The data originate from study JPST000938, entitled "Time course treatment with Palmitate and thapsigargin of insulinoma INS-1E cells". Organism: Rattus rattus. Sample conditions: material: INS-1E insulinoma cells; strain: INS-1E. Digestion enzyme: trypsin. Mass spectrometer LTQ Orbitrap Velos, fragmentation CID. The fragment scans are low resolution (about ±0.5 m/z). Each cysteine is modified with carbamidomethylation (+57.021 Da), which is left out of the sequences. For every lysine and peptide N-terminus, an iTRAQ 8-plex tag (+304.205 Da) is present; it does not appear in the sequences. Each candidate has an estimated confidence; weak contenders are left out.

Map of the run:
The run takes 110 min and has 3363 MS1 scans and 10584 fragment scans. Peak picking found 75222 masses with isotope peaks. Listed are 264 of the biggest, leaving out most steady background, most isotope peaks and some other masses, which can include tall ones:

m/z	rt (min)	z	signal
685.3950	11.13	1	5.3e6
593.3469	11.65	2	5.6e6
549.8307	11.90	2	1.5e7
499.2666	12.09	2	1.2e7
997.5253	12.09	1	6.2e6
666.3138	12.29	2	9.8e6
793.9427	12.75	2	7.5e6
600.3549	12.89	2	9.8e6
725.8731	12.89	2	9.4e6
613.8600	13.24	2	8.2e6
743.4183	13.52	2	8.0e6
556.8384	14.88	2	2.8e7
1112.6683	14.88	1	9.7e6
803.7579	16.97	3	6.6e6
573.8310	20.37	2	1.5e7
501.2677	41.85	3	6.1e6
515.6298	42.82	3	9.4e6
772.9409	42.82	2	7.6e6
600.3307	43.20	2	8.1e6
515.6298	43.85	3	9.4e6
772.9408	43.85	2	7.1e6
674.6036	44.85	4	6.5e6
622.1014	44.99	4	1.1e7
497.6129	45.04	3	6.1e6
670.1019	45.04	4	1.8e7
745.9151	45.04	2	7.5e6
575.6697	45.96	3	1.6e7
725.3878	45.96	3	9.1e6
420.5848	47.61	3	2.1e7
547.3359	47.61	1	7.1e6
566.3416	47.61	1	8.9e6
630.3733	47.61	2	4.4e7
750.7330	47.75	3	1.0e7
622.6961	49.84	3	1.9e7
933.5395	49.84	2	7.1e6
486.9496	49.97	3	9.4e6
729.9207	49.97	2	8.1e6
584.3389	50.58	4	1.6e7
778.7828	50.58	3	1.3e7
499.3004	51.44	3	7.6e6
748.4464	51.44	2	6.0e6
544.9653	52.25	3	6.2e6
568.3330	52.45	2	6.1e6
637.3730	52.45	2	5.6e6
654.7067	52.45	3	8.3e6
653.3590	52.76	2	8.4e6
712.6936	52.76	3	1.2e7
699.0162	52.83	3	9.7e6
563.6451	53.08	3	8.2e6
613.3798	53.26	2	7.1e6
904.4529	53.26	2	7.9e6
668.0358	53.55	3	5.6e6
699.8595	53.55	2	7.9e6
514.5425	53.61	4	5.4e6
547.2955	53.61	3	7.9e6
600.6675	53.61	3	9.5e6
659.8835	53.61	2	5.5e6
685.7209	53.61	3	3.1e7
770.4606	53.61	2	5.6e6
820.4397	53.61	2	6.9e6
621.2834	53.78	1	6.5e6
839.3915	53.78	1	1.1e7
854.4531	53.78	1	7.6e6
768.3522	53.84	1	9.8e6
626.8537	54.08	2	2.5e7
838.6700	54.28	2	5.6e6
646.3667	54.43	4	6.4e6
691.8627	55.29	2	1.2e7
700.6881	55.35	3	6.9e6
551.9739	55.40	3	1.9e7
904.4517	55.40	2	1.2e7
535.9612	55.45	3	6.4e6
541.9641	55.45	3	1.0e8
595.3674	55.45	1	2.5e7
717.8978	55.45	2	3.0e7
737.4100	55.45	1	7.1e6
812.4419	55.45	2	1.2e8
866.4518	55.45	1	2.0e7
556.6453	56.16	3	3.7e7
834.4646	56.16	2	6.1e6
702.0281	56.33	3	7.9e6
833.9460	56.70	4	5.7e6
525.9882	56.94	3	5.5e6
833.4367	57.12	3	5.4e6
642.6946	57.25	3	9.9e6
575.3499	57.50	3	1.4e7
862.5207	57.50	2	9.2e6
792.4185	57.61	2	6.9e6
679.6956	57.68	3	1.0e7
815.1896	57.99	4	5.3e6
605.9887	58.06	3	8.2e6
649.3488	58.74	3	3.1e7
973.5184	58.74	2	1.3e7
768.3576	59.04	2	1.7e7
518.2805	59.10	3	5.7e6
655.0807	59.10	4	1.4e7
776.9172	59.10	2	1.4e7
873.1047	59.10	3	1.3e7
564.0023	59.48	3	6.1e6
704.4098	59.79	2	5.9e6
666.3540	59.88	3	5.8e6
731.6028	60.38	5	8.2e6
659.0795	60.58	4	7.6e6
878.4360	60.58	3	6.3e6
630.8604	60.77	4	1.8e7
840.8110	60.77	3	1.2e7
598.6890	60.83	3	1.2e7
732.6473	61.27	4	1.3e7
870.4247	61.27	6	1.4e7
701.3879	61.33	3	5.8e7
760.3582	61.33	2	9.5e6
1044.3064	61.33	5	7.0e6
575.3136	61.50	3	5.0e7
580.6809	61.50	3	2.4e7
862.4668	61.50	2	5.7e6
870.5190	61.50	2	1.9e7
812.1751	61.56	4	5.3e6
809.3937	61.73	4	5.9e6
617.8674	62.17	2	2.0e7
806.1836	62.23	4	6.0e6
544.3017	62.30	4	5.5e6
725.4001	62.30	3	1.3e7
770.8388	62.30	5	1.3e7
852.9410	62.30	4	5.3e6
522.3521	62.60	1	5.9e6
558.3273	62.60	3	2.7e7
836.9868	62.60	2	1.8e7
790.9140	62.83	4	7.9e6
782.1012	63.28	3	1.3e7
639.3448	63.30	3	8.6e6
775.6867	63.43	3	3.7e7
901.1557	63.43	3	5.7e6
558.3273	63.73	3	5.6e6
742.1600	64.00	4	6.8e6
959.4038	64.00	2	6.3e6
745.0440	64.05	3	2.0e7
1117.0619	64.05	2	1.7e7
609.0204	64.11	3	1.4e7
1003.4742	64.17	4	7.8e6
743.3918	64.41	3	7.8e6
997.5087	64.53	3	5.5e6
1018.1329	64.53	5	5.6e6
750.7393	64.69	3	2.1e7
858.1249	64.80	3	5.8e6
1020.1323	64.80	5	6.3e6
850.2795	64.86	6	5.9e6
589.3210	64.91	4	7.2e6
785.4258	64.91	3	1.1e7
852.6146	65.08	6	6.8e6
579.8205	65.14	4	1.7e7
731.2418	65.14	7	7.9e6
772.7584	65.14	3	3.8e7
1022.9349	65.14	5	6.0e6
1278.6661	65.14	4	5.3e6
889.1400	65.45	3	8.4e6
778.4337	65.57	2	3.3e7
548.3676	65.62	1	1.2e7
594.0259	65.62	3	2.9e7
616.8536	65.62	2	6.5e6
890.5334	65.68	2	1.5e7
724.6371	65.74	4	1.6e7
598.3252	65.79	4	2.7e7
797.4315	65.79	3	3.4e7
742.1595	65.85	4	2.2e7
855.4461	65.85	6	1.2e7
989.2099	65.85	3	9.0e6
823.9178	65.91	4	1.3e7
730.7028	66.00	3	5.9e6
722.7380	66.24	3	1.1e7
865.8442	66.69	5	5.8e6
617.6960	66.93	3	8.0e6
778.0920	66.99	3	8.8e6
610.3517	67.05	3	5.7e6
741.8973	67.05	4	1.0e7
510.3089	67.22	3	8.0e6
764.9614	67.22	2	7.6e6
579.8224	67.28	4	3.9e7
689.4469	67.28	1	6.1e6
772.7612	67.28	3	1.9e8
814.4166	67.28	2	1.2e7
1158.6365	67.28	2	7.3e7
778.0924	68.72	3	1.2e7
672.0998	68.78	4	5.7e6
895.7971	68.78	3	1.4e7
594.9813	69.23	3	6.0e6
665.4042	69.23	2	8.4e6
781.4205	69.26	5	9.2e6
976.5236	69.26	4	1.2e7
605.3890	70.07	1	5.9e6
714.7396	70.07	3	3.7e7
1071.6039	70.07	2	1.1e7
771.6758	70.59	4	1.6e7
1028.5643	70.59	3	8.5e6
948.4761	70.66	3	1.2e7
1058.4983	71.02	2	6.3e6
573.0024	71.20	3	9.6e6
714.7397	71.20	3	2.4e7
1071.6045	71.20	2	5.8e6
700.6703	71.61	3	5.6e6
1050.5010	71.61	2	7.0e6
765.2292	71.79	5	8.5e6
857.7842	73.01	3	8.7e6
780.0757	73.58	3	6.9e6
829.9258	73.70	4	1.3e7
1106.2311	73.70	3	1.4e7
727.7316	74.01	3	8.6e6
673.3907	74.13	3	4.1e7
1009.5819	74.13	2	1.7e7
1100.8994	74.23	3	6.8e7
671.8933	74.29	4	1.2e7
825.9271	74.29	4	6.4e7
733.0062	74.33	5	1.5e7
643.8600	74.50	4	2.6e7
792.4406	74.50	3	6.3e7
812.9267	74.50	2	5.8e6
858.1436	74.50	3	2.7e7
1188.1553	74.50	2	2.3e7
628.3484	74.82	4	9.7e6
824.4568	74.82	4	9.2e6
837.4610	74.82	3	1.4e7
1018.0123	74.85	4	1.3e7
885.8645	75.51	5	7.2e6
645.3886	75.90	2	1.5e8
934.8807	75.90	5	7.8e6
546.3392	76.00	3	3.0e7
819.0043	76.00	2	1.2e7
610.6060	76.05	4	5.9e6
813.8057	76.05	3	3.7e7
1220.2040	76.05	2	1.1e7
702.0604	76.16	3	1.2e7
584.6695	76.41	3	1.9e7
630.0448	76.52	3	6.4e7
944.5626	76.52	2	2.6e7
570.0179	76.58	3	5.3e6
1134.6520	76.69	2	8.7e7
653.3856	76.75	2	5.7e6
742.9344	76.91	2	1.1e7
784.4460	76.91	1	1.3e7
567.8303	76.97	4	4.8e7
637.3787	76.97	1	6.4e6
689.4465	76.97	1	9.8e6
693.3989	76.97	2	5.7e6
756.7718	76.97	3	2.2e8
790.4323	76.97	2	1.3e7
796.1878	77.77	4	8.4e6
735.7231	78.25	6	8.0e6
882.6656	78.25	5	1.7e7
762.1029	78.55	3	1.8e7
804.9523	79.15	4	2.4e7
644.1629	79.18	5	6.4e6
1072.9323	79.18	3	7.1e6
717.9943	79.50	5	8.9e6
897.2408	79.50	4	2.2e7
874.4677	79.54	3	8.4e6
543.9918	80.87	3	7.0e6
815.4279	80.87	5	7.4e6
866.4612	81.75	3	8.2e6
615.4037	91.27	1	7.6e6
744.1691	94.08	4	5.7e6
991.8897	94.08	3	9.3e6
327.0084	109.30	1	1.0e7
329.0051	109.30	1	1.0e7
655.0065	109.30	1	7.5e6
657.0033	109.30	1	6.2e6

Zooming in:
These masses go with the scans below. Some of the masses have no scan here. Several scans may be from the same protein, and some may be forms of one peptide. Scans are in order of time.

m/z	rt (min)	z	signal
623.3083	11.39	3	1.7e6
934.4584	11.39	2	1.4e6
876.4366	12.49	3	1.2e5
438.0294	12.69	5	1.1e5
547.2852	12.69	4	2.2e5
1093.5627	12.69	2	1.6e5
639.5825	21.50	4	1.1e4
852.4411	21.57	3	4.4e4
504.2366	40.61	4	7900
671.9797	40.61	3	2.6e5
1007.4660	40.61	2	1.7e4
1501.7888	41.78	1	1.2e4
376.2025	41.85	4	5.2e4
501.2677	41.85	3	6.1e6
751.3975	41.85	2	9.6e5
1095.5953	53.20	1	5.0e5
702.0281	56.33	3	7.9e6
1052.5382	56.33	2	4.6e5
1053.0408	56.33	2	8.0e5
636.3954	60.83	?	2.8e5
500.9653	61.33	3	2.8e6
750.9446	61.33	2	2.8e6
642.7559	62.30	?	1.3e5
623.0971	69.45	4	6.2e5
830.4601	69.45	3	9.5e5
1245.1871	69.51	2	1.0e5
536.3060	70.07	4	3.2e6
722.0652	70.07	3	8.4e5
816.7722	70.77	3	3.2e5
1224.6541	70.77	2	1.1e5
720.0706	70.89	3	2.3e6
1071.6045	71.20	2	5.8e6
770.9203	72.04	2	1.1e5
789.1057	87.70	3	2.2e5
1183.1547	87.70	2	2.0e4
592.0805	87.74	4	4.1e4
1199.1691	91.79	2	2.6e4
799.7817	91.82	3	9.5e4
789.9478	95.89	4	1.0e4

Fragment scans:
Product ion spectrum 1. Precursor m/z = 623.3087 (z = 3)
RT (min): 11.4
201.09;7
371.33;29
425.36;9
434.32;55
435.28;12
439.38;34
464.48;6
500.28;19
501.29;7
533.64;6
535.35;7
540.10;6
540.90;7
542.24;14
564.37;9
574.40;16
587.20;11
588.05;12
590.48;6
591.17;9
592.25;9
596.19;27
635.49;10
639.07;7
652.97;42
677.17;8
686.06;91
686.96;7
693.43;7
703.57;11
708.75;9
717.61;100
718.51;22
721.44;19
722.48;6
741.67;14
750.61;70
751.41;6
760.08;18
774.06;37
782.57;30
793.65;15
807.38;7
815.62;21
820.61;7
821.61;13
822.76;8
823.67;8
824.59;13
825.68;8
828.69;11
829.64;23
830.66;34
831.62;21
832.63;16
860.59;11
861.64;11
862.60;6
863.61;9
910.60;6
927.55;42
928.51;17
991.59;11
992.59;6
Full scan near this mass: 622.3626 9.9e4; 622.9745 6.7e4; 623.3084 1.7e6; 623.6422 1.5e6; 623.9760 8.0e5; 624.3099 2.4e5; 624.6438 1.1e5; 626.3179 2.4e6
What each peak is: 807.38 -> y6, 991.59 -> y8 +PS, 639.07 -> y10++ +ER, 434.32 -> b1 +E, 535.35 -> b2 +T, 592.25 -> b3 +G, 721.44 -> b4 +E, 652.97 -> b9++, 717.61 -> b10++ +E, 774.06 -> b11++ +I, 564.37 -> y4 or a3, 574.40 -> y9++ or b3-H2O, 722.48 -> b4 isotope, 992.59 -> y8 isotope
Best match: ETGERPSNEEIM[Oxidation]R [confident]
Protein: Mitochondrial proton/calcium exchanger protein (Letm1, Q5XIN6, Rattus norvegicus)

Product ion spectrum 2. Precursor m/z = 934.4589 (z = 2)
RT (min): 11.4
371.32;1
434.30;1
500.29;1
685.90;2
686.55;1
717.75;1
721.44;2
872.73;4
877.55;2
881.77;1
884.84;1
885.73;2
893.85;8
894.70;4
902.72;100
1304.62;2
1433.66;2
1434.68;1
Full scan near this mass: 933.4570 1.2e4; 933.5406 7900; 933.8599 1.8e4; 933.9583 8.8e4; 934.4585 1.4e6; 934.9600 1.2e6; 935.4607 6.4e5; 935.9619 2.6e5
What each peak is: 434.30 -> b1 +E, 721.44 -> b4 +TGE, 877.55 -> b5 +R, 1304.62 -> b9, 1433.66 -> b10 +E
Best match: ETGERPSNEEIM[Oxidation]R [fairly confident]
Protein: Mitochondrial proton/calcium exchanger protein (Letm1, Q5XIN6, Rattus norvegicus)

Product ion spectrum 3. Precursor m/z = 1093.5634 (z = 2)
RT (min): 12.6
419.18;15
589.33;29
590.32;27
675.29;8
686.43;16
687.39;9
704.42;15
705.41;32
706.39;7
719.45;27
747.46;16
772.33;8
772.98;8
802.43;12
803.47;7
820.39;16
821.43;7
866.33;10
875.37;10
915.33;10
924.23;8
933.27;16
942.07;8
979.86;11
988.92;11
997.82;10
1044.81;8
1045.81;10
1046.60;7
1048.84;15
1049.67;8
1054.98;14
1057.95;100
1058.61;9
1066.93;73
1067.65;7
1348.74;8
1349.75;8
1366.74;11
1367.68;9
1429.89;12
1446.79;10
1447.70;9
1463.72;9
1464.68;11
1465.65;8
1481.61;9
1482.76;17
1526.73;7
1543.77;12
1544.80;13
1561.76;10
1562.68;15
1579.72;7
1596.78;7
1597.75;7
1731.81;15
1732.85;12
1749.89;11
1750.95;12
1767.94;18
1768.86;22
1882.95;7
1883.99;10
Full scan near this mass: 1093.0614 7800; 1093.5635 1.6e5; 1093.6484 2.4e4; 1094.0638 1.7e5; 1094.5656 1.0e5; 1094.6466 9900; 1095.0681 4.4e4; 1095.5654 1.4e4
What each peak is: 419.18 -> y3 +DER, 704.42 -> y6 +GLD, 1366.74 -> y11, 1481.61 -> y12 +D, 1596.78 -> y13 +D, 590.32 -> b3 +GLD, 705.41 -> b4 +D, 820.39 -> b5 +D, 1482.76 -> b10, 1767.94 -> b13 +GLD, 1882.95 -> b14 +D, 942.07 -> b14++, 1348.74 -> y11-H2O, 1463.72 -> y12-H2O, 1464.68 -> y12-NH3, 1579.72 -> y13-NH3, 802.43 -> b5-H2O, 1749.89 -> b13-H2O, 706.39 -> b4 isotope, 803.47 -> b5-H2O isotope, 821.43 -> b5 isotope, 1349.75 -> y11-H2O isotope, 1367.68 -> y11 isotope, 1465.65 -> y12-NH3 isotope, 1597.75 -> y13 isotope, 1768.86 -> b13 isotope, 1883.99 -> b14 isotope
Best match: GLDDDRPPRRGLDDER [fairly confident]
Protein: Eukaryotic translation initiation factor 3 subunit A (Eif3a, Q1JU68, Rattus norvegicus)

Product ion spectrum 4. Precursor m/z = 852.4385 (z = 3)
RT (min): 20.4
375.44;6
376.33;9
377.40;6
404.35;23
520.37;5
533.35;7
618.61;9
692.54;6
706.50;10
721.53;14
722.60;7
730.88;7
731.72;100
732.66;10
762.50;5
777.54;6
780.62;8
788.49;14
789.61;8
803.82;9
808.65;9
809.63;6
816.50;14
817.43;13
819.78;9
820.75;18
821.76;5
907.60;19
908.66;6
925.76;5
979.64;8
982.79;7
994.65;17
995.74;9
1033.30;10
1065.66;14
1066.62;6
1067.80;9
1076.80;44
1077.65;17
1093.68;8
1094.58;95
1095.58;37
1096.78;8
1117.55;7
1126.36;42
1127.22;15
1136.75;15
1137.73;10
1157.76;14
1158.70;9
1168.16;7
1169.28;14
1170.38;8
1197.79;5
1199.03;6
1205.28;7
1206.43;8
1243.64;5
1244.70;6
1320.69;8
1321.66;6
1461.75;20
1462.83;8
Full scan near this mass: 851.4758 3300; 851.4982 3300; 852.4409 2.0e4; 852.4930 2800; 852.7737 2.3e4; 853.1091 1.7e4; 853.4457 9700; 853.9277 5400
What each peak is: 721.53 -> y3 +NKR, 907.60 -> y5 +GE, 994.65 -> y6 +S, 1065.66 -> y7 +A, 533.35 -> y7++, 1136.75 -> y8 +A, 618.61 -> y9++ +V, 1461.75 -> y11 +PE, 731.72 -> y11++, 925.76 -> y15++, 982.79 -> y16++ +N, 1033.30 -> y17++ +T, 1076.80 -> y18++ +S, 404.35 -> b1 +V, 706.50 -> b4 +STN, 979.64 -> b7 +GSE, 1094.58 -> b8 +D, 1320.69 -> b10 +PE, 1067.80 -> y18-H2O++, 376.33 -> a1, 908.66 -> y5 isotope, 995.74 -> y6 isotope, 1095.58 -> b8 isotope, 1137.73 -> y8 isotope, 1321.66 -> b10 isotope, 1462.83 -> y11 isotope
Best match: VSTNGSEDPEVAASGENKR [confident]
Protein: E3 ubiquitin-protein ligase (Itch, A0A0G2K9T1, Rattus norvegicus)

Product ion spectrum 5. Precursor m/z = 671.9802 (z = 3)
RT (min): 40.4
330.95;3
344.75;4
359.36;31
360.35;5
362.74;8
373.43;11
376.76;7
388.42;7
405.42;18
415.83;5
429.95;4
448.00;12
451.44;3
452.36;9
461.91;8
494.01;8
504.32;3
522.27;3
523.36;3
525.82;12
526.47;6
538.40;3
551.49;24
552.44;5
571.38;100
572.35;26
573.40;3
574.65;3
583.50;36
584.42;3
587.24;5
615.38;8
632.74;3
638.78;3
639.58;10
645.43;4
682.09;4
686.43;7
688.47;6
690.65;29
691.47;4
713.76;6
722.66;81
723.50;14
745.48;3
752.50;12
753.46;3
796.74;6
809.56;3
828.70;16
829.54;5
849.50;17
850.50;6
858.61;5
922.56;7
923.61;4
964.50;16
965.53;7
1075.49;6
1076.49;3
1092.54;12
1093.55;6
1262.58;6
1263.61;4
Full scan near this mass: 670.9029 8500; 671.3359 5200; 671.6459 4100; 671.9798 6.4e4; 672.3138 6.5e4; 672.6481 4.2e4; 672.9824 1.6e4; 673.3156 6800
What each peak is: 359.36 -> y3 +SPR, 571.38 -> y5 +PD, 686.43 -> y6 +D, 849.50 -> y7 +Y, 964.50 -> y8 +D, 1092.54 -> y9 +Q, 1262.58 -> y11 +GI, 452.36 -> b1 +M[Oxidation], 615.38 -> b2 +Y, 752.50 -> b3 +H, 376.76 -> b3++, 809.56 -> b4 +G, 405.42 -> b4++, 922.56 -> b5 +I, 461.91 -> b5++, 525.82 -> b6++ +Q, 583.50 -> b7++ +D, 722.66 -> b9++ +YD, 828.70 -> b11++ +PD, 1075.49 -> y9-NH3, 360.35 -> y3 isotope, 572.35 -> y5 isotope, 753.46 -> b3 isotope, 850.50 -> y7 isotope, 923.61 -> b5 isotope, 965.53 -> y8 isotope, 1076.49 -> y9-NH3 isotope, 1093.55 -> y9 isotope, 1263.61 -> y11 isotope
Best match: M[Oxidation]YHGIQDYDPDSPR [confident]
Protein: Phytanoyl-CoA dioxygenase, peroxisomal (Phyh, P57093, Rattus norvegicus)

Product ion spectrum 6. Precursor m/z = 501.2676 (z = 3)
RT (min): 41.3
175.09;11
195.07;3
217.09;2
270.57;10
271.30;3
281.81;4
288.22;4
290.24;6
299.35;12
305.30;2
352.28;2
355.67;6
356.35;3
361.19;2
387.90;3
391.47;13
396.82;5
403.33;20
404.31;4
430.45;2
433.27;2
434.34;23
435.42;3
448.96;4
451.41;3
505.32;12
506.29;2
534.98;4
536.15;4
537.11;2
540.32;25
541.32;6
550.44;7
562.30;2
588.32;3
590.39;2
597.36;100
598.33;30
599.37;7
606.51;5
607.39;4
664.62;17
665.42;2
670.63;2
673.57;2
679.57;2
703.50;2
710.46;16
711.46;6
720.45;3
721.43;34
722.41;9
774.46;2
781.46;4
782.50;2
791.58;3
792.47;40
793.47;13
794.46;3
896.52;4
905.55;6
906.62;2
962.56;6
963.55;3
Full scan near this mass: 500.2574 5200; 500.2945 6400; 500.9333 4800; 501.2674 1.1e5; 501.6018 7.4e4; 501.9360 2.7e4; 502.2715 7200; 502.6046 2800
What each peak is: 175.09 -> y1 +R, 290.24 -> y2 +D, 403.33 -> y3 +L, 540.32 -> y4 +H, 270.57 -> y4++, 597.36 -> y5 +G, 299.35 -> y5++, 710.46 -> y6 +I, 355.67 -> y6++, 781.46 -> y7 +A, 391.47 -> y7++, 896.52 -> y8 +D, 448.96 -> y8++, 534.98 -> y10++ +AT, 434.34 -> b1 +E, 505.32 -> b2 +A, 606.51 -> b3 +T, 721.43 -> b4 +D, 792.47 -> b5 +A, 396.82 -> b5++, 905.55 -> b6 +I, 962.56 -> b7 +G, 550.44 -> b8++ +H, 664.62 -> b10++ +LD, 774.46 -> b5-H2O, 404.31 -> y3 isotope, 435.42 -> b1 isotope, 506.29 -> b2 isotope, 598.33 -> y5 isotope, 711.46 -> y6 isotope, 722.41 -> b4 isotope, 782.50 -> y7 isotope, 793.47 -> b5 isotope, 906.62 -> b6 isotope, 963.55 -> b7 isotope
Best match: EATDAIGHLDR [confident]
Protein: Interleukin enhancer-binding factor 3 (Ilf3, Q9JIL3, Rattus norvegicus)

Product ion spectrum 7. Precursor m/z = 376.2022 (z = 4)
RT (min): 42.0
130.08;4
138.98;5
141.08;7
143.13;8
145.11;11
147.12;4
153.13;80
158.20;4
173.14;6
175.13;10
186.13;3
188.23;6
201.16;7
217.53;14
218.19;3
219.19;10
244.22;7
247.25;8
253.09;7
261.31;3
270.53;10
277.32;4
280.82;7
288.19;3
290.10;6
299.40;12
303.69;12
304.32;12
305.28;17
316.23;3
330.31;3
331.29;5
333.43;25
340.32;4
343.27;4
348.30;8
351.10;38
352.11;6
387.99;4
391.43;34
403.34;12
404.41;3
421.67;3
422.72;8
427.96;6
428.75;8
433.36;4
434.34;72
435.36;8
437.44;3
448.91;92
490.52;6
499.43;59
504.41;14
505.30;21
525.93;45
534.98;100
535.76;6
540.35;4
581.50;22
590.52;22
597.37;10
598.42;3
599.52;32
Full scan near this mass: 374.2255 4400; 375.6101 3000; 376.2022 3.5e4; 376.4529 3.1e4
The same neutral mass as scan 6, in a different charge state. Recurring here: that scan's y1, y3, y4, y5, y5++, y7++, y8++ and y10++.
What each peak is: 175.13 -> y1 +R, 403.34 -> y3 +LD, 540.35 -> y4 +H, 597.37 -> y5 +G, 299.40 -> y5++, 391.43 -> y7++ +AI, 448.91 -> y8++ +D, 499.43 -> y9++ +T, 333.43 -> y9+++, 534.98 -> y10++ +A, 434.34 -> b1 +E, 505.30 -> b2 +A, 404.41 -> y3 isotope, 435.36 -> b1 isotope, 598.42 -> y5 isotope
Best match: EATDAIGHLDR [confident]
Protein: Interleukin enhancer-binding factor 3 (Ilf3, Q9JIL3, Rattus norvegicus)

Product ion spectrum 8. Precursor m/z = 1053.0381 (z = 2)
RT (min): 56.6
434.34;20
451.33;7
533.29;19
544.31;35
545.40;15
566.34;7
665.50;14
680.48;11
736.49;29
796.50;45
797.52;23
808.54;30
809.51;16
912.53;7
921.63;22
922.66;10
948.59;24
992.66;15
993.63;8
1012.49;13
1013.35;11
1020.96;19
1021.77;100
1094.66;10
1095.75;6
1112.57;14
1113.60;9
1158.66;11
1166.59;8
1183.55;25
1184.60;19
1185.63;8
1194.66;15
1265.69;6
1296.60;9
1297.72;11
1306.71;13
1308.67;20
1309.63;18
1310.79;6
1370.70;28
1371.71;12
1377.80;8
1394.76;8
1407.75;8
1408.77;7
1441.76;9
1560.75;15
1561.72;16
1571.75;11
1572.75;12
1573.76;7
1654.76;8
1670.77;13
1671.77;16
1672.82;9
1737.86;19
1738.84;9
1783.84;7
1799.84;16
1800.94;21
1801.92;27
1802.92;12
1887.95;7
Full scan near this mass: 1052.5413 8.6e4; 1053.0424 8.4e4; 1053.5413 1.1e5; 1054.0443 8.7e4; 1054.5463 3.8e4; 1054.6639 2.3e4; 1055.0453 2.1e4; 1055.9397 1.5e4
What each peak is: 544.31 -> y5, 796.50 -> y7 +HD, 1112.57 -> y10 +SND, 1183.55 -> y11 +A, 1296.60 -> y12 +I, 1571.75 -> y14 +FQ, 1670.77 -> y15 +V, 434.34 -> b1 +E, 533.29 -> b2 +V, 680.48 -> b3 +F, 808.54 -> b4 +Q, 921.63 -> b5 +I, 992.66 -> b6 +A, 1308.67 -> b9 +SND, 1560.75 -> b11 +HD, 1094.66 -> y10-H2O, 1166.59 -> y11-NH3, 1407.75 -> y13-NH3, 545.40 -> y5 isotope, 797.52 -> y7 isotope, 809.51 -> b4 isotope, 922.66 -> b5 isotope, 993.63 -> b6 isotope, 1095.75 -> y10-H2O isotope, 1113.60 -> y10 isotope, 1184.60 -> y11 isotope, 1309.63 -> b9 isotope, 1408.77 -> y13-NH3 isotope, 1561.72 -> b11 isotope, 1572.75 -> y14 isotope, 1671.77 -> y15 isotope
Best match: EVFQIASNDHDAAINR selected as M+1 [fairly confident]
Protein: Adaptor protein, phosphotyrosine interacting with PH domain and leucine zipper 1 (Appl1, A0ABK0M7T7, Rattus norvegicus)

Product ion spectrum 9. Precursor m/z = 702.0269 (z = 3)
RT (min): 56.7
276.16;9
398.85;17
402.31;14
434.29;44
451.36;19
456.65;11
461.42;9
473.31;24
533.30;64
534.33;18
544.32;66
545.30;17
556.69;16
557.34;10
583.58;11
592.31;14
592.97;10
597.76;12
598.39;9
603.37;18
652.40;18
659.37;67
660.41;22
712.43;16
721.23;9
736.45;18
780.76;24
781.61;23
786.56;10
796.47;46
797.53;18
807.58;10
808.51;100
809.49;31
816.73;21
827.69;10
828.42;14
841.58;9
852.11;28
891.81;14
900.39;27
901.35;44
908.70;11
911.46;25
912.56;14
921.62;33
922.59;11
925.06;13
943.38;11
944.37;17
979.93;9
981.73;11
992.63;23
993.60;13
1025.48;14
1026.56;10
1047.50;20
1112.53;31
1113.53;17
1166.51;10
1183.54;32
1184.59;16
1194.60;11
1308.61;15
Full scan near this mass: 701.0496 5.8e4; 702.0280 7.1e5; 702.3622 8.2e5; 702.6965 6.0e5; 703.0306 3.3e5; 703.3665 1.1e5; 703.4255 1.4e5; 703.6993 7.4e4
What each peak is: 402.31 -> y3 +INR, 473.31 -> y4 +A, 544.32 -> y5 +A, 659.37 -> y6 +D, 796.47 -> y7 +H, 398.85 -> y7++, 911.46 -> y8 +D, 1025.48 -> y9 +N, 1112.53 -> y10 +S, 556.69 -> y10++, 1183.54 -> y11 +A, 592.31 -> y11++, 786.56 -> y14++ +FQI, 434.29 -> b1 +E, 533.30 -> b2 +V, 808.51 -> b4 +FQ, 921.62 -> b5 +I, 992.63 -> b6 +A, 1308.61 -> b9 +SND, 780.76 -> b11++ +HD, 816.73 -> b12++ +A, 852.11 -> b13++ +A, 908.70 -> b14++ +I, 1166.51 -> y11-NH3, 807.58 -> b12-H2O++, 652.40 -> a3, 534.33 -> b2 isotope, 545.30 -> y5 isotope, 660.41 -> y6 isotope, 797.53 -> y7 isotope, 809.49 -> b4 isotope, 912.56 -> y8 isotope, 922.59 -> b5 isotope, 993.60 -> b6 isotope, 1026.56 -> y9 isotope, 1113.53 -> y10 isotope, 1184.59 -> y11 isotope
Best match: EVFQIASNDHDAAINR [confident]
Protein: Adaptor protein, phosphotyrosine interacting with PH domain and leucine zipper 1 (Appl1, A0ABK0M7T7, Rattus norvegicus)

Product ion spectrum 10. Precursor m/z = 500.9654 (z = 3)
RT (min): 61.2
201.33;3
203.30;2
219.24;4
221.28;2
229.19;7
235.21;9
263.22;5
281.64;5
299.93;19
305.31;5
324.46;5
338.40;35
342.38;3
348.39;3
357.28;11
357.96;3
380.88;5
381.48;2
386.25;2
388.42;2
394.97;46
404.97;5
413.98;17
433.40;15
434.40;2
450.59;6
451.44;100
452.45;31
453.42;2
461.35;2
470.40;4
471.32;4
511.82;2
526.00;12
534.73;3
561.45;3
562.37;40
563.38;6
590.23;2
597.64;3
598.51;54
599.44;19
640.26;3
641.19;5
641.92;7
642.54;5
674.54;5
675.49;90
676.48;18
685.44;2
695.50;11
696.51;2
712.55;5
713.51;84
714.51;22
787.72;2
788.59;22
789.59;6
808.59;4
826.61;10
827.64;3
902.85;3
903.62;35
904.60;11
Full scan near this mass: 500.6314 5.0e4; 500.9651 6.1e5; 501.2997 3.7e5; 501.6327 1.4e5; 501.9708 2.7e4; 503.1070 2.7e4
What each peak is: 451.44 -> y1 +K, 598.51 -> y2 +F, 299.93 -> y2++, 713.51 -> y3 +D, 357.28 -> y3++, 826.61 -> y4 +L, 413.98 -> y4++, 470.40 -> y5++ +L, 433.40 -> b1 +Q, 562.37 -> b2 +E, 675.49 -> b3 +L, 338.40 -> b3++, 788.59 -> b4 +L, 394.97 -> b4++, 903.62 -> b5 +D, 695.50 -> y3-H2O, 808.59 -> y4-H2O, 526.00 -> b6++ or y6-H2O++, 563.38 -> b2 isotope, 599.44 -> y2 isotope, 676.48 -> b3 isotope, 714.51 -> y3 isotope, 789.59 -> b4 isotope, 827.64 -> y4 isotope, 904.60 -> b5 isotope
Best match: QELLDFK [tentative] / QELIDFK [doubtful]
Mass alone cannot separate the I and L versions.
Protein: Cullin-4B (Cul4b, A6JMK5, Rattus norvegicus)

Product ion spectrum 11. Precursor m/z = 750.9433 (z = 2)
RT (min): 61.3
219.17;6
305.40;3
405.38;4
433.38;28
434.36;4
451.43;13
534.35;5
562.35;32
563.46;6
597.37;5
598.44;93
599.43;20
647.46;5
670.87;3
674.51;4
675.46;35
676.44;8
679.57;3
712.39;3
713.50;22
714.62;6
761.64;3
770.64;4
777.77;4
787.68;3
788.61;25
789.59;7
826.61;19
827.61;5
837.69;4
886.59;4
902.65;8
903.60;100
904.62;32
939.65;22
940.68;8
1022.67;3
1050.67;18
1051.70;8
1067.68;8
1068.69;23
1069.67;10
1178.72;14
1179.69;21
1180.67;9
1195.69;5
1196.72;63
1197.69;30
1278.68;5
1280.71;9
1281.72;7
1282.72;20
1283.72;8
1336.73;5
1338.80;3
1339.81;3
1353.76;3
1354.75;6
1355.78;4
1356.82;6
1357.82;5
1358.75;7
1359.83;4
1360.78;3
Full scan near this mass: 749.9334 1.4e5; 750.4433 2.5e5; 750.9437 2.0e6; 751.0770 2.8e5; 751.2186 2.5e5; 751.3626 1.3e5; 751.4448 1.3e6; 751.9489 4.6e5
What each peak is: 451.43 -> y1 +K, 598.44 -> y2 +F, 713.50 -> y3 +D, 826.61 -> y4 +L, 939.65 -> y5 +L, 1068.69 -> y6 +E, 433.38 -> b1 +Q, 562.35 -> b2 +E, 675.46 -> b3 +L, 788.61 -> b4 +L, 903.60 -> b5 +D, 1050.67 -> b6 +F, 770.64 -> b4-H2O, 886.59 -> b5-NH3, 405.38 -> a1, 534.35 -> a2, 647.46 -> a3, 1022.67 -> a6, 563.46 -> b2 isotope, 599.43 -> y2 isotope, 676.44 -> b3 isotope, 714.62 -> y3 isotope, 789.59 -> b4 isotope, 827.61 -> y4 isotope, 904.62 -> b5 isotope, 940.68 -> y5 isotope, 1069.67 -> y6 isotope
Best match: QELLDFK [tentative] / QELIDFK [doubtful]
Mass alone cannot separate the I and L versions.
Protein: Cullin-4B (Cul4b, A6JMK5, Rattus norvegicus)

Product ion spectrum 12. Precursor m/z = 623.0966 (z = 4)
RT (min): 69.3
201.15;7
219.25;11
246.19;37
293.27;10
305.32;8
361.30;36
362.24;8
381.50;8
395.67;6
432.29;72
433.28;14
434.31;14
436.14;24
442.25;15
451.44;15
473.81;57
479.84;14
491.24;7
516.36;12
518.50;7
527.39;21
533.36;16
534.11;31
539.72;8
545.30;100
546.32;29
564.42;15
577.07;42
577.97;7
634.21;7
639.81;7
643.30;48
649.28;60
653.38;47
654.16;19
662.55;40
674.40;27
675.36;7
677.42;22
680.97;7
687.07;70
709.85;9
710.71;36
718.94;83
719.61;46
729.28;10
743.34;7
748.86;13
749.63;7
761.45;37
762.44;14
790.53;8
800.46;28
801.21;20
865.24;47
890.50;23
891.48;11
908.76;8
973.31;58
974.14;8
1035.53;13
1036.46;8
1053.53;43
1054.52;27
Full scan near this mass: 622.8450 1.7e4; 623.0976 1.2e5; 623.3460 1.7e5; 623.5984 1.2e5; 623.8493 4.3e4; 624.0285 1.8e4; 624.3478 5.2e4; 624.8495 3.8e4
What each peak is: 246.19 -> y2 +AR, 361.30 -> y3 +D, 432.29 -> y4 +A, 545.30 -> y5 +L, 674.40 -> y6 +E, 761.45 -> y7 +S, 381.50 -> y7++, 890.50 -> y8 +E, 1053.53 -> y9 +Y, 634.21 -> y11++ +TL, 653.38 -> y15+++, 533.36 -> b2 +EV, 677.42 -> b4 +SG, 790.53 -> b5 +I, 662.55 -> b7++ +KT, 718.94 -> b8++ +L, 800.46 -> b9++ +Y, 865.24 -> b10++ +E, 908.76 -> b11++ +S, 973.31 -> b12++ +E, 743.34 -> y7-H2O, 1035.53 -> y9-H2O, 518.50 -> y9-H2O++, 527.39 -> y9++ or y5-H2O, 362.24 -> y3 isotope, 433.28 -> y4 isotope, 546.32 -> y5 isotope, 675.36 -> y6 isotope, 762.44 -> y7 isotope, 891.48 -> y8 isotope, 1054.52 -> y9 isotope
Best match: EVSGIKTLYESELADAR [confident]
Protein: Lamin B2 (Lmnb2, A0A8I5ZMS1, Rattus norvegicus)

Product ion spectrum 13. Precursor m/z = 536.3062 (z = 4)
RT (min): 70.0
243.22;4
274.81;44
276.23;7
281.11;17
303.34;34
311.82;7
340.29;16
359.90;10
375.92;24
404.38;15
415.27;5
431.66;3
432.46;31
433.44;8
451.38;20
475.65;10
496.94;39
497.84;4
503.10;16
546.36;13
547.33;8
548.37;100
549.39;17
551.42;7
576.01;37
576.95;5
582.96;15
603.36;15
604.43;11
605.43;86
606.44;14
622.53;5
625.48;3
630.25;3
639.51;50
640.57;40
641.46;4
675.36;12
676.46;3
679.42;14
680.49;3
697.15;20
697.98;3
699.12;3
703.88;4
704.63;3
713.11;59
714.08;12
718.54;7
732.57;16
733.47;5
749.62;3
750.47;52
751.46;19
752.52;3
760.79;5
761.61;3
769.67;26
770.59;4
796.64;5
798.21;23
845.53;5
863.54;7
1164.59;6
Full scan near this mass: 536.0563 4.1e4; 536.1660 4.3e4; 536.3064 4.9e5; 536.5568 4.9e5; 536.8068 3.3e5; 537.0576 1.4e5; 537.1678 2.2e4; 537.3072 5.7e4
What each peak is: 451.38 -> y1 +K, 548.37 -> y2 +P, 274.81 -> y2++, 605.43 -> y3 +G, 303.34 -> y3++, 718.54 -> y4 +I, 359.90 -> y4++, 576.01 -> y8++, 697.15 -> y10++ +LE, 732.57 -> y11++ +A, 796.64 -> y13++ +AG, 404.38 -> b1 +V, 551.42 -> b2 +M[Oxidation], 622.53 -> b3 +A, 679.42 -> b4 +G, 340.29 -> b4++, 750.47 -> b5 +A, 375.92 -> b5++, 863.54 -> b6 +L, 432.46 -> b6++, 496.94 -> b7++ +E, 1164.59 -> b9 +GD, 582.96 -> b9++, 639.51 -> b10++ +L, 713.11 -> b11++ +F, 769.67 -> b12++ +I, 798.21 -> b13++ +G, 845.53 -> b6-H2O, 703.88 -> b11-H2O++, 549.39 -> y2 isotope, 606.44 -> y3 isotope, 680.49 -> b4 isotope, 751.46 -> b5 isotope
Best match: VM[Oxidation]AGALEGDLFIGPK [tentative] / VM[Oxidation]AGALEGDIFIGPK [doubtful]
Mass alone cannot separate the I and L versions.
Protein: Beta-centractin (Actr1b, B2RYJ7, Rattus norvegicus)

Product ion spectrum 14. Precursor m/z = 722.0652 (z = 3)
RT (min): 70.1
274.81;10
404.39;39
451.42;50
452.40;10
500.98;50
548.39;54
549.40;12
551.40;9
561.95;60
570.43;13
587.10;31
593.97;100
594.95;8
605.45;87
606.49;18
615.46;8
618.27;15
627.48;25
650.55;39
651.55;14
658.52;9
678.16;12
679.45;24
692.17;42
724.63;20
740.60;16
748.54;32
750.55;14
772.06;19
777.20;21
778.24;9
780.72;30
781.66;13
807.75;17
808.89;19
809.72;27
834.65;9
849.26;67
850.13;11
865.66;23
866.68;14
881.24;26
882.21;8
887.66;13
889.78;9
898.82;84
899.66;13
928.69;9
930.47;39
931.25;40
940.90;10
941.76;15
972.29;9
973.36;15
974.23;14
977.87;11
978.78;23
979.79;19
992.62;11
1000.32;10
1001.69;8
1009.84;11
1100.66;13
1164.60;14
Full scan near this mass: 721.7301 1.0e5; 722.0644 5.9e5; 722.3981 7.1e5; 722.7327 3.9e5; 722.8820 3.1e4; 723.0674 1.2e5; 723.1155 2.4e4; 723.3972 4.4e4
What each peak is: no ion series assigned
Best match: not identified

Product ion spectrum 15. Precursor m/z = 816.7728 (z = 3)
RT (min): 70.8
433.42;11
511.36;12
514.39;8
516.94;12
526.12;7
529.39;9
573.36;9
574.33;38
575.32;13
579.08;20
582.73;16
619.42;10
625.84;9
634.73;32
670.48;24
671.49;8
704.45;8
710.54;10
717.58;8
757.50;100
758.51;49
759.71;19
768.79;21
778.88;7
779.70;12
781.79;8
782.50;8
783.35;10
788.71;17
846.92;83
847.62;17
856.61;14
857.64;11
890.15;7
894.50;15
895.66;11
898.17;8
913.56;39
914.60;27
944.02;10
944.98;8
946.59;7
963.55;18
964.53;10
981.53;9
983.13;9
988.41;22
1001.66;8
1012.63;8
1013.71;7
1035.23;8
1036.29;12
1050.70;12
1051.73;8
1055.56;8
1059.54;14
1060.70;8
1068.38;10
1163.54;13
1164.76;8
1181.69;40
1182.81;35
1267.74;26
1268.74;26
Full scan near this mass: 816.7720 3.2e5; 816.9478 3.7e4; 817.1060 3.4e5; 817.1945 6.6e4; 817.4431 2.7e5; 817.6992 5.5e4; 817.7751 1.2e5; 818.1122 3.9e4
What each peak is: 757.50 -> y6, 856.61 -> y7 +V, 913.56 -> y8 +G, 1012.63 -> y9 +V, 1267.74 -> y12 +PTG, 634.73 -> y12++, 433.42 -> b1 +Q, 619.42 -> b3 +SV, 894.50 -> b6 +FGA, 981.53 -> b7 +S, 1181.69 -> b9 +SL, 846.92 -> b15++, 514.39 -> y4-NH3, 963.55 -> b7-H2O, 1050.70 -> b8-H2O, 758.51 -> y6 isotope, 895.66 -> b6 isotope, 914.60 -> y8 isotope, 1051.73 -> b8-H2O isotope, 1182.81 -> b9 isotope
Best match: QSVFGASSLPTGVGVPEQLDR [confident]
Protein: Inositol 1,4,5-trisphosphate-gated calcium channel ITPR3 (Itpr3, Q63269, Rattus norvegicus)

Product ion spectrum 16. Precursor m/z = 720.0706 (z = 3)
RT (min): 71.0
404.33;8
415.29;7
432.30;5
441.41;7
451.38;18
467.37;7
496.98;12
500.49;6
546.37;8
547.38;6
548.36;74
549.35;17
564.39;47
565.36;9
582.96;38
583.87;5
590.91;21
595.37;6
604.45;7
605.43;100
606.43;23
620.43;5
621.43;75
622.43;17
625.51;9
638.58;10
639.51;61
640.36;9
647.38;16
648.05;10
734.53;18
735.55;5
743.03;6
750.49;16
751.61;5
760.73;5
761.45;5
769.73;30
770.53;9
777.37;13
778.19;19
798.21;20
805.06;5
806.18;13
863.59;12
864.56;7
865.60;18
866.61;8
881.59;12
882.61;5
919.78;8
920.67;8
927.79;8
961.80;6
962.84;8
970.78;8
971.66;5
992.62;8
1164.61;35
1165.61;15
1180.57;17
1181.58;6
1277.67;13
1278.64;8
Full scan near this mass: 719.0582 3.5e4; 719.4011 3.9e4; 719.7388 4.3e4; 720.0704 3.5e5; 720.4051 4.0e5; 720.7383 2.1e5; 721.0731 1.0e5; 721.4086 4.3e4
What each peak is: 451.38 -> y1 +K, 564.39 -> y2 +P[Oxidation], 621.43 -> y3 +G, 734.53 -> y4 +I, 881.59 -> y5 +F, 441.41 -> y5++, 404.33 -> b1 +V, 750.49 -> b5, 863.59 -> b6 +L, 992.62 -> b7 +E, 496.98 -> b7++, 1164.61 -> b9 +GD, 582.96 -> b9++, 1277.67 -> b10 +L, 639.51 -> b10++, 769.73 -> b12++ +FI, 798.21 -> b13++ +G, 546.37 -> y2-H2O or y7-H2O++, 565.36 -> y2 isotope, 735.55 -> y4 isotope, 751.61 -> b5 isotope, 882.61 -> y5 isotope, 1165.61 -> b9 isotope, 1278.64 -> b10 isotope
Best match: VM[Oxidation]AGALEGDLFIGP[Oxidation]K [tentative] / VM[Oxidation]AGALEGDIFIGP[Oxidation]K [doubtful]
Mass alone cannot separate the I and L versions.
Protein: Beta-centractin (Actr1b, B2RYJ7, Rattus norvegicus), if the peptide is right

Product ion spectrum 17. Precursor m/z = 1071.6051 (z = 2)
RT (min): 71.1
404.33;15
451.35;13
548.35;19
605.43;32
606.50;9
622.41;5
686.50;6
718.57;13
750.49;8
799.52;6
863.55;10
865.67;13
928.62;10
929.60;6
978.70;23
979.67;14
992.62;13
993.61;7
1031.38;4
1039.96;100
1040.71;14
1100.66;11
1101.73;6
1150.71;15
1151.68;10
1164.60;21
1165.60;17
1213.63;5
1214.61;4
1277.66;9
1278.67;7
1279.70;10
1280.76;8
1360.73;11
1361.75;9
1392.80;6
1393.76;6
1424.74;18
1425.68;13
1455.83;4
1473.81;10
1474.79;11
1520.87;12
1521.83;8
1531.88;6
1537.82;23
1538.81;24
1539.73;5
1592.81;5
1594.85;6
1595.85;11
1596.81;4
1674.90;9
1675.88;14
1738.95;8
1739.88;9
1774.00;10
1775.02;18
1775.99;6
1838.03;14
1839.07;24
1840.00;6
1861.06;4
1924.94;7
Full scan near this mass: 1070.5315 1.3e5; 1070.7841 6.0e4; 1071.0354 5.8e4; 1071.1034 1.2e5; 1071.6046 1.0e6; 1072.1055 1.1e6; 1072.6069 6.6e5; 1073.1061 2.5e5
What each peak is: 451.35 -> y1 +K, 548.35 -> y2 +P, 605.43 -> y3 +G, 718.57 -> y4 +I, 865.67 -> y5 +F, 978.70 -> y6 +L, 1150.71 -> y8 +GD, 1279.70 -> y9 +E, 1392.80 -> y10 +L, 1520.87 -> y12 +GA, 1738.95 -> y14 +M[Oxidation]A, 404.33 -> b1 +V, 622.41 -> b3 +M[Oxidation]A, 750.49 -> b5 +GA, 863.55 -> b6 +L, 992.62 -> b7 +E, 1164.60 -> b9 +GD, 1277.66 -> b10 +L, 1424.74 -> b11 +F, 1537.82 -> b12 +I, 1594.85 -> b13 +G, 606.50 -> y3 isotope, 979.67 -> y6 isotope, 993.61 -> b7 isotope, 1151.68 -> y8 isotope, 1165.60 -> b9 isotope, 1278.67 -> b10 isotope, 1280.76 -> y9 isotope, 1425.68 -> b11 isotope, 1521.83 -> y12 isotope, 1538.81 -> b12 isotope, 1739.88 -> y14 isotope
Best match: VM[Oxidation]AGALEGDLFIGPK [tentative] / VM[Oxidation]AGALEGDIFIGPK [doubtful]
Mass alone cannot separate the I and L versions.
Protein: Beta-centractin (Actr1b, B2RYJ7, Rattus norvegicus)

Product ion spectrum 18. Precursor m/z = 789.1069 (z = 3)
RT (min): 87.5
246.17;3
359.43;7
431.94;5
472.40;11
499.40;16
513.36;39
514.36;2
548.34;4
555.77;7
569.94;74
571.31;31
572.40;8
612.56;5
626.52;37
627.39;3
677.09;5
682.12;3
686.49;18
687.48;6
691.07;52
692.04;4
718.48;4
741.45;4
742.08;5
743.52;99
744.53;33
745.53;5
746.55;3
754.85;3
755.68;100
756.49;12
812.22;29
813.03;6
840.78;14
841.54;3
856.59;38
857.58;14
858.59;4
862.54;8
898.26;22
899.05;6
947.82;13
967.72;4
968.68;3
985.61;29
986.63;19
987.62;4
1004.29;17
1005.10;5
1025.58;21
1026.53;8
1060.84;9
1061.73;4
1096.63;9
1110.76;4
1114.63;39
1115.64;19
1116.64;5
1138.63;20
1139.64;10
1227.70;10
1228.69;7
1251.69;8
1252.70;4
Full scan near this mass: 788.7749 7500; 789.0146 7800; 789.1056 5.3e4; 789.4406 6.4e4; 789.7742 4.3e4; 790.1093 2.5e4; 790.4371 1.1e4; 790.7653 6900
What each peak is: 246.17 -> y2 +AR, 359.43 -> y3 +L, 472.40 -> y4 +L, 571.31 -> y5 +V, 686.49 -> y6 +D, 743.52 -> y7 +G, 856.59 -> y8 +I, 985.61 -> y9 +E, 1114.63 -> y10 +E, 1227.70 -> y11 +I, 718.48 -> b3 +RQE, 862.54 -> b5 +SG, 431.94 -> b5++, 1025.58 -> b6 +Y, 513.36 -> b6++, 1138.63 -> b7 +L, 569.94 -> b7++, 1251.69 -> b8 +I, 626.52 -> b8++, 691.07 -> b9++ +E, 755.68 -> b10++ +E, 812.22 -> b11++ +I, 840.78 -> b12++ +G, 898.26 -> b13++ +D, 947.82 -> b14++ +V, 1004.29 -> b15++ +L, 1060.84 -> b16++ +L, 687.48 -> y6 isotope, 744.53 -> y7 isotope, 857.58 -> y8 isotope, 986.63 -> y9 isotope, 1026.53 -> b6 isotope, 1115.64 -> y10 isotope, 1139.64 -> b7 isotope, 1228.69 -> y11 isotope, 1252.70 -> b8 isotope
Best match: RQESGYLIEEIGDVLLAR [confident]
Protein: Rho guanine nucleotide exchange factor 1 (Arhgef1, Q9Z1I6, Rattus norvegicus)

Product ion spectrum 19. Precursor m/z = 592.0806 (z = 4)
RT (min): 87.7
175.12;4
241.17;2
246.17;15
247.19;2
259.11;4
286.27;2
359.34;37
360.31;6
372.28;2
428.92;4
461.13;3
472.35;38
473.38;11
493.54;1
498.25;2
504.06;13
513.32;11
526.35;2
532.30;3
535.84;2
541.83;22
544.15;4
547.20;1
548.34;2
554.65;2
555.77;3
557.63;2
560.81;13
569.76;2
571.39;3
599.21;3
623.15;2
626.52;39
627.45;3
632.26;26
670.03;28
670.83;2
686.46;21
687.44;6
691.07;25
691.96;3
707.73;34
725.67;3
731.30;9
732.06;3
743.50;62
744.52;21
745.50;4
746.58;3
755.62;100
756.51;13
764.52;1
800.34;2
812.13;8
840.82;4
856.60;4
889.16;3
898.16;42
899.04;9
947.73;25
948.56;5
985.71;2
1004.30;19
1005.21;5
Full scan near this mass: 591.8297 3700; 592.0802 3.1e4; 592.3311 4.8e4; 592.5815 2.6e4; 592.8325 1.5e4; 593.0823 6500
Same neutral mass as scan 18, at another charge and at about the same time. Shared peaks include scan 18's b14++, b15++, y2, y3, y4, y6, y7 and y8.
What each peak is: 175.12 -> y1 +R, 246.17 -> y2 +A, 359.34 -> y3 +L, 472.35 -> y4 +L, 686.46 -> y6 +DV, 743.50 -> y7 +G, 856.60 -> y8 +I, 428.92 -> y8++, 513.32 -> b6++, 626.52 -> b8++ +LI, 691.07 -> b9++ +E, 755.62 -> b10++ +E, 812.13 -> b11++ +I, 898.16 -> b13++ +GD, 947.73 -> b14++ +V, 1004.30 -> b15++ +L, 360.31 -> y3 isotope, 473.38 -> y4 isotope, 687.44 -> y6 isotope, 744.52 -> y7 isotope
Best match: RQESGYLIEEIGDVLLAR [confident]
Protein: Rho guanine nucleotide exchange factor 1 (Arhgef1, Q9Z1I6, Rattus norvegicus)

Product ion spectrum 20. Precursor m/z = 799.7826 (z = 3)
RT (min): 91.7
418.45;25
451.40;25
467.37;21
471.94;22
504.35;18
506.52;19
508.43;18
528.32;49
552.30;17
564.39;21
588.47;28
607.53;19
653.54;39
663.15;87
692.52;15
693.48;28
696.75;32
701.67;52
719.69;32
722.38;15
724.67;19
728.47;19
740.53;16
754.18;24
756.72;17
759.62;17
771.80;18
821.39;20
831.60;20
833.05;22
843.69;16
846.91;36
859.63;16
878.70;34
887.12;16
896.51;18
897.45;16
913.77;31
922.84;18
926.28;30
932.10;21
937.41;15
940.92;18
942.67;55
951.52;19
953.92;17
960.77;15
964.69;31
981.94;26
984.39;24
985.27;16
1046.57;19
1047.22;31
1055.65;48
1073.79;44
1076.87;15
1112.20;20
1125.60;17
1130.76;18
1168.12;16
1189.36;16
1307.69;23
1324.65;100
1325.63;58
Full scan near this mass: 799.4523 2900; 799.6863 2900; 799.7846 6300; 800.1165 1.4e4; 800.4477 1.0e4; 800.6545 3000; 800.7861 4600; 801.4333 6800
What each peak is: 607.53 -> y5, 821.39 -> y7 +DV, 1324.65 -> y11, 663.15 -> y11++, 719.69 -> y12++ +L, 418.45 -> b1 +L, 588.47 -> b3 +IG, 701.67 -> b4 +L, 859.63 -> b6 +SA, 960.77 -> b7 +T, 1073.79 -> b8 +L, 724.67 -> b11++ +PNY, 846.91 -> b13++ +ED, 1055.65 -> b17++, 1112.20 -> b18++ +L, 942.67 -> b7-H2O, 887.12 -> b14-H2O++, 1325.63 -> y11 isotope
Best match: LIGLSATLPNYEDVATFLR [fairly confident]
Protein: U5 small nuclear ribonucleoprotein 200 kDa helicase (Snrnp200, F1LNJ2, Rattus norvegicus)

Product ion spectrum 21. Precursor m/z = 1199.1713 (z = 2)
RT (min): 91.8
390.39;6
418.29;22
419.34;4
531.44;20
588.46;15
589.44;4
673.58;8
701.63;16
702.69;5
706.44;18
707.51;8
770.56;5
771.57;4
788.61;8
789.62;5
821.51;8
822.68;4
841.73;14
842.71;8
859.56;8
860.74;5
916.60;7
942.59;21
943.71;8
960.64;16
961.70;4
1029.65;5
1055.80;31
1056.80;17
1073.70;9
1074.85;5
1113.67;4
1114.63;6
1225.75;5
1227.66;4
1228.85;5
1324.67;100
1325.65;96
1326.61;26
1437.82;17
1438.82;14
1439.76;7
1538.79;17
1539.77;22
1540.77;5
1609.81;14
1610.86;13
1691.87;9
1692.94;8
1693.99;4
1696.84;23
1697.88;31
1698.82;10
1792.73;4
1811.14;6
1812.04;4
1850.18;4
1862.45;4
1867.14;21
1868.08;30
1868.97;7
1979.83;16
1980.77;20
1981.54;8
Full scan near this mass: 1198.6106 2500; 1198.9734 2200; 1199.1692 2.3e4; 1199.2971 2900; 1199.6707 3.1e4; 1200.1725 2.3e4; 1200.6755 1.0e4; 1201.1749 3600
The same neutral mass as scan 20, at another charge and at about the same time. Shared peaks include scan 20's b1, b3, b4, b6, b7, b8, y7 and y11.
What each peak is: 706.44 -> y6, 821.51 -> y7 +D, 1113.67 -> y9 +YE, 1227.66 -> y10 +N, 1324.67 -> y11 +P, 1437.82 -> y12 +L, 1538.79 -> y13 +T, 1609.81 -> y14 +A, 1696.84 -> y15 +S, 1867.14 -> y17 +GL, 418.29 -> b1 +L, 531.44 -> b2 +I, 588.46 -> b3 +G, 701.63 -> b4 +L, 788.61 -> b5 +S, 859.56 -> b6 +A, 960.64 -> b7 +T, 1073.70 -> b8 +L, 1691.87 -> b13, 770.56 -> b5-H2O, 942.59 -> b7-H2O, 1055.80 -> b8-H2O, 390.39 -> a1, 673.58 -> a4, 419.34 -> b1 isotope, 702.69 -> b4 isotope, 707.51 -> y6 isotope, 789.62 -> b5 isotope, 822.68 -> y7 isotope, 860.74 -> b6 isotope, 943.71 -> b7-H2O isotope, 961.70 -> b7 isotope, 1056.80 -> b8-H2O isotope, 1074.85 -> b8 isotope, 1325.65 -> y11 isotope, 1438.82 -> y12 isotope, 1610.86 -> y14 isotope, 1692.94 -> b13 isotope, 1868.08 -> y17 isotope
Best match: LIGLSATLPNYEDVATFLR [confident]
Protein: U5 small nuclear ribonucleoprotein 200 kDa helicase (Snrnp200, F1LNJ2, Rattus norvegicus)

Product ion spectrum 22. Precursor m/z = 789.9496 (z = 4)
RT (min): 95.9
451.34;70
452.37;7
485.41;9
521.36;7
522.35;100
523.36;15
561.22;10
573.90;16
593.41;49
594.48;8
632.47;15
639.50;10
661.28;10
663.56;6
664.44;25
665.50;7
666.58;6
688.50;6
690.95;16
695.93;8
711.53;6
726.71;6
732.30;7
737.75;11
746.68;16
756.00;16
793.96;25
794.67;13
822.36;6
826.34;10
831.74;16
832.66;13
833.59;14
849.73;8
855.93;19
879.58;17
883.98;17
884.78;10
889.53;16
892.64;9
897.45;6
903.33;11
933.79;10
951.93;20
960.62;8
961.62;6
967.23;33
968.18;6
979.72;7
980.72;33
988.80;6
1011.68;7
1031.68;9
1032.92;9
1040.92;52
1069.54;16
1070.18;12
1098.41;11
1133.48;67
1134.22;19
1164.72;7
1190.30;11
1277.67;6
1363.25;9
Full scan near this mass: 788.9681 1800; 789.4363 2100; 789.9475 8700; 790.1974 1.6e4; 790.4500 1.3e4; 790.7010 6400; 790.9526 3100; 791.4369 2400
What each peak is: 451.34 -> y1 +K, 522.35 -> y2 +A, 593.41 -> y3 +A, 664.44 -> y4 +A, 892.64 -> y6 +LD, 690.95 -> y11++, 833.59 -> y14++ +IGD, 883.98 -> y15++ +T, 632.47 -> b3 +DLV, 1164.72 -> b9, 1277.67 -> b10 +L, 831.74 -> b14++, 967.23 -> b16++ +DR, 1040.92 -> b17++ +F, 1133.48 -> b20++ +GGA, 793.96 -> b13-H2O++, 1031.68 -> b17-H2O++, 1069.54 -> y19++ or b18++, 452.37 -> y1 isotope, 523.36 -> y2 isotope, 594.48 -> y3 isotope, 665.50 -> y4 isotope
Best match: DLVSSLTSGLLTIGDRFGGALDAAAK [confident]
Protein: ATP-citrate synthase (Acly, P16638, Rattus norvegicus)

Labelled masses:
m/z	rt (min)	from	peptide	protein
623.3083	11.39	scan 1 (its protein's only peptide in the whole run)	ETGERPSNEEIM[Oxidation]R	Letm1 (rests on one peptide)
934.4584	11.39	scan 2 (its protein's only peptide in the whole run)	ETGERPSNEEIM[Oxidation]R	Letm1 (rests on one peptide)
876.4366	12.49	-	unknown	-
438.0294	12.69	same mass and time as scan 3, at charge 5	GLDDDRPPRRGLDDER	Eif3a
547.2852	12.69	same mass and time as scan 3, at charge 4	GLDDDRPPRRGLDDER	Eif3a
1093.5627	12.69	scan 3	GLDDDRPPRRGLDDER	Eif3a
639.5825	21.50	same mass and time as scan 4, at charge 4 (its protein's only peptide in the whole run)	VSTNGSEDPEVAASGENKR	Itch (rests on one peptide)
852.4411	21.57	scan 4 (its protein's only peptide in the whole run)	VSTNGSEDPEVAASGENKR	Itch (rests on one peptide)
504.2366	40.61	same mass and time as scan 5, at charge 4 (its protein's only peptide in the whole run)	M[Oxidation]YHGIQDYDPDSPR	Phyh (rests on one peptide)
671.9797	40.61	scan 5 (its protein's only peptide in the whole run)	M[Oxidation]YHGIQDYDPDSPR	Phyh (rests on one peptide)
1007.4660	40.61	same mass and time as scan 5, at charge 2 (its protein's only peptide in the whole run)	M[Oxidation]YHGIQDYDPDSPR	Phyh (rests on one peptide)
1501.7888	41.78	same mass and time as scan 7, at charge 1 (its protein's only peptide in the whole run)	EATDAIGHLDR	Ilf3 (rests on one peptide)
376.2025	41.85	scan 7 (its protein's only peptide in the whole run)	EATDAIGHLDR	Ilf3 (rests on one peptide)
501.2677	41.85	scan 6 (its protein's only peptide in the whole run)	EATDAIGHLDR	Ilf3 (rests on one peptide)
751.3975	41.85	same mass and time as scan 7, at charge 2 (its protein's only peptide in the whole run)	EATDAIGHLDR	Ilf3 (rests on one peptide)
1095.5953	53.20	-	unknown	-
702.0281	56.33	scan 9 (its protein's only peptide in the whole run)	EVFQIASNDHDAAINR	Appl1 (rests on one peptide)
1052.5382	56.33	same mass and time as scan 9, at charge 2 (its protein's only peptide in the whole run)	EVFQIASNDHDAAINR	Appl1 (rests on one peptide)
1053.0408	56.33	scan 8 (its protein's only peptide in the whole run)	EVFQIASNDHDAAINR selected as M+1	Appl1 (rests on one peptide)
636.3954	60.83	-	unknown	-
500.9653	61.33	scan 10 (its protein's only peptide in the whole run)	QELLDFK (I or L uncertain)	Cul4b (rests on one peptide)
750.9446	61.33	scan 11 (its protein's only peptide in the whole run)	QELLDFK (I or L uncertain)	Cul4b (rests on one peptide)
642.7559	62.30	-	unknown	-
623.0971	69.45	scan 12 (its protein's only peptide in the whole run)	EVSGIKTLYESELADAR	Lmnb2 (rests on one peptide)
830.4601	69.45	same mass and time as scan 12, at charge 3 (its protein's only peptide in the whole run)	EVSGIKTLYESELADAR	Lmnb2 (rests on one peptide)
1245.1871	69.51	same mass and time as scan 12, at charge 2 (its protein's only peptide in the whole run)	EVSGIKTLYESELADAR	Lmnb2 (rests on one peptide)
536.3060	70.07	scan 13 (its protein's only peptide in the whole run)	VM[Oxidation]AGALEGDLFIGPK (I or L uncertain)	Actr1b (rests on one peptide)
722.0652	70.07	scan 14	unknown	-
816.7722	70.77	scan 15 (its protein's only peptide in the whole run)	QSVFGASSLPTGVGVPEQLDR	Itpr3 (rests on one peptide)
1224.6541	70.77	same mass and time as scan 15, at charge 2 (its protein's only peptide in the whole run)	QSVFGASSLPTGVGVPEQLDR	Itpr3 (rests on one peptide)
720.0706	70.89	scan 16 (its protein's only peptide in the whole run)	VM[Oxidation]AGALEGDLFIGP[Oxidation]K (uncertain)	Actr1b, if the peptide is right (rests on one peptide)
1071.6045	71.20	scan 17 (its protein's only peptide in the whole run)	VM[Oxidation]AGALEGDLFIGPK (I or L uncertain)	Actr1b (rests on one peptide)
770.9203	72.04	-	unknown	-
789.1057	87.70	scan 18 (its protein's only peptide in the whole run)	RQESGYLIEEIGDVLLAR	Arhgef1 (rests on one peptide)
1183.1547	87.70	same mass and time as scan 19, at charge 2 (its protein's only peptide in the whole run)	RQESGYLIEEIGDVLLAR	Arhgef1 (rests on one peptide)
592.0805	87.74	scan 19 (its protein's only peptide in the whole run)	RQESGYLIEEIGDVLLAR	Arhgef1 (rests on one peptide)
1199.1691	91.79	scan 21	LIGLSATLPNYEDVATFLR	Snrnp200
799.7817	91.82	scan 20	LIGLSATLPNYEDVATFLR	Snrnp200
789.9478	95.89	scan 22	DLVSSLTSGLLTIGDRFGGALDAAAK	Acly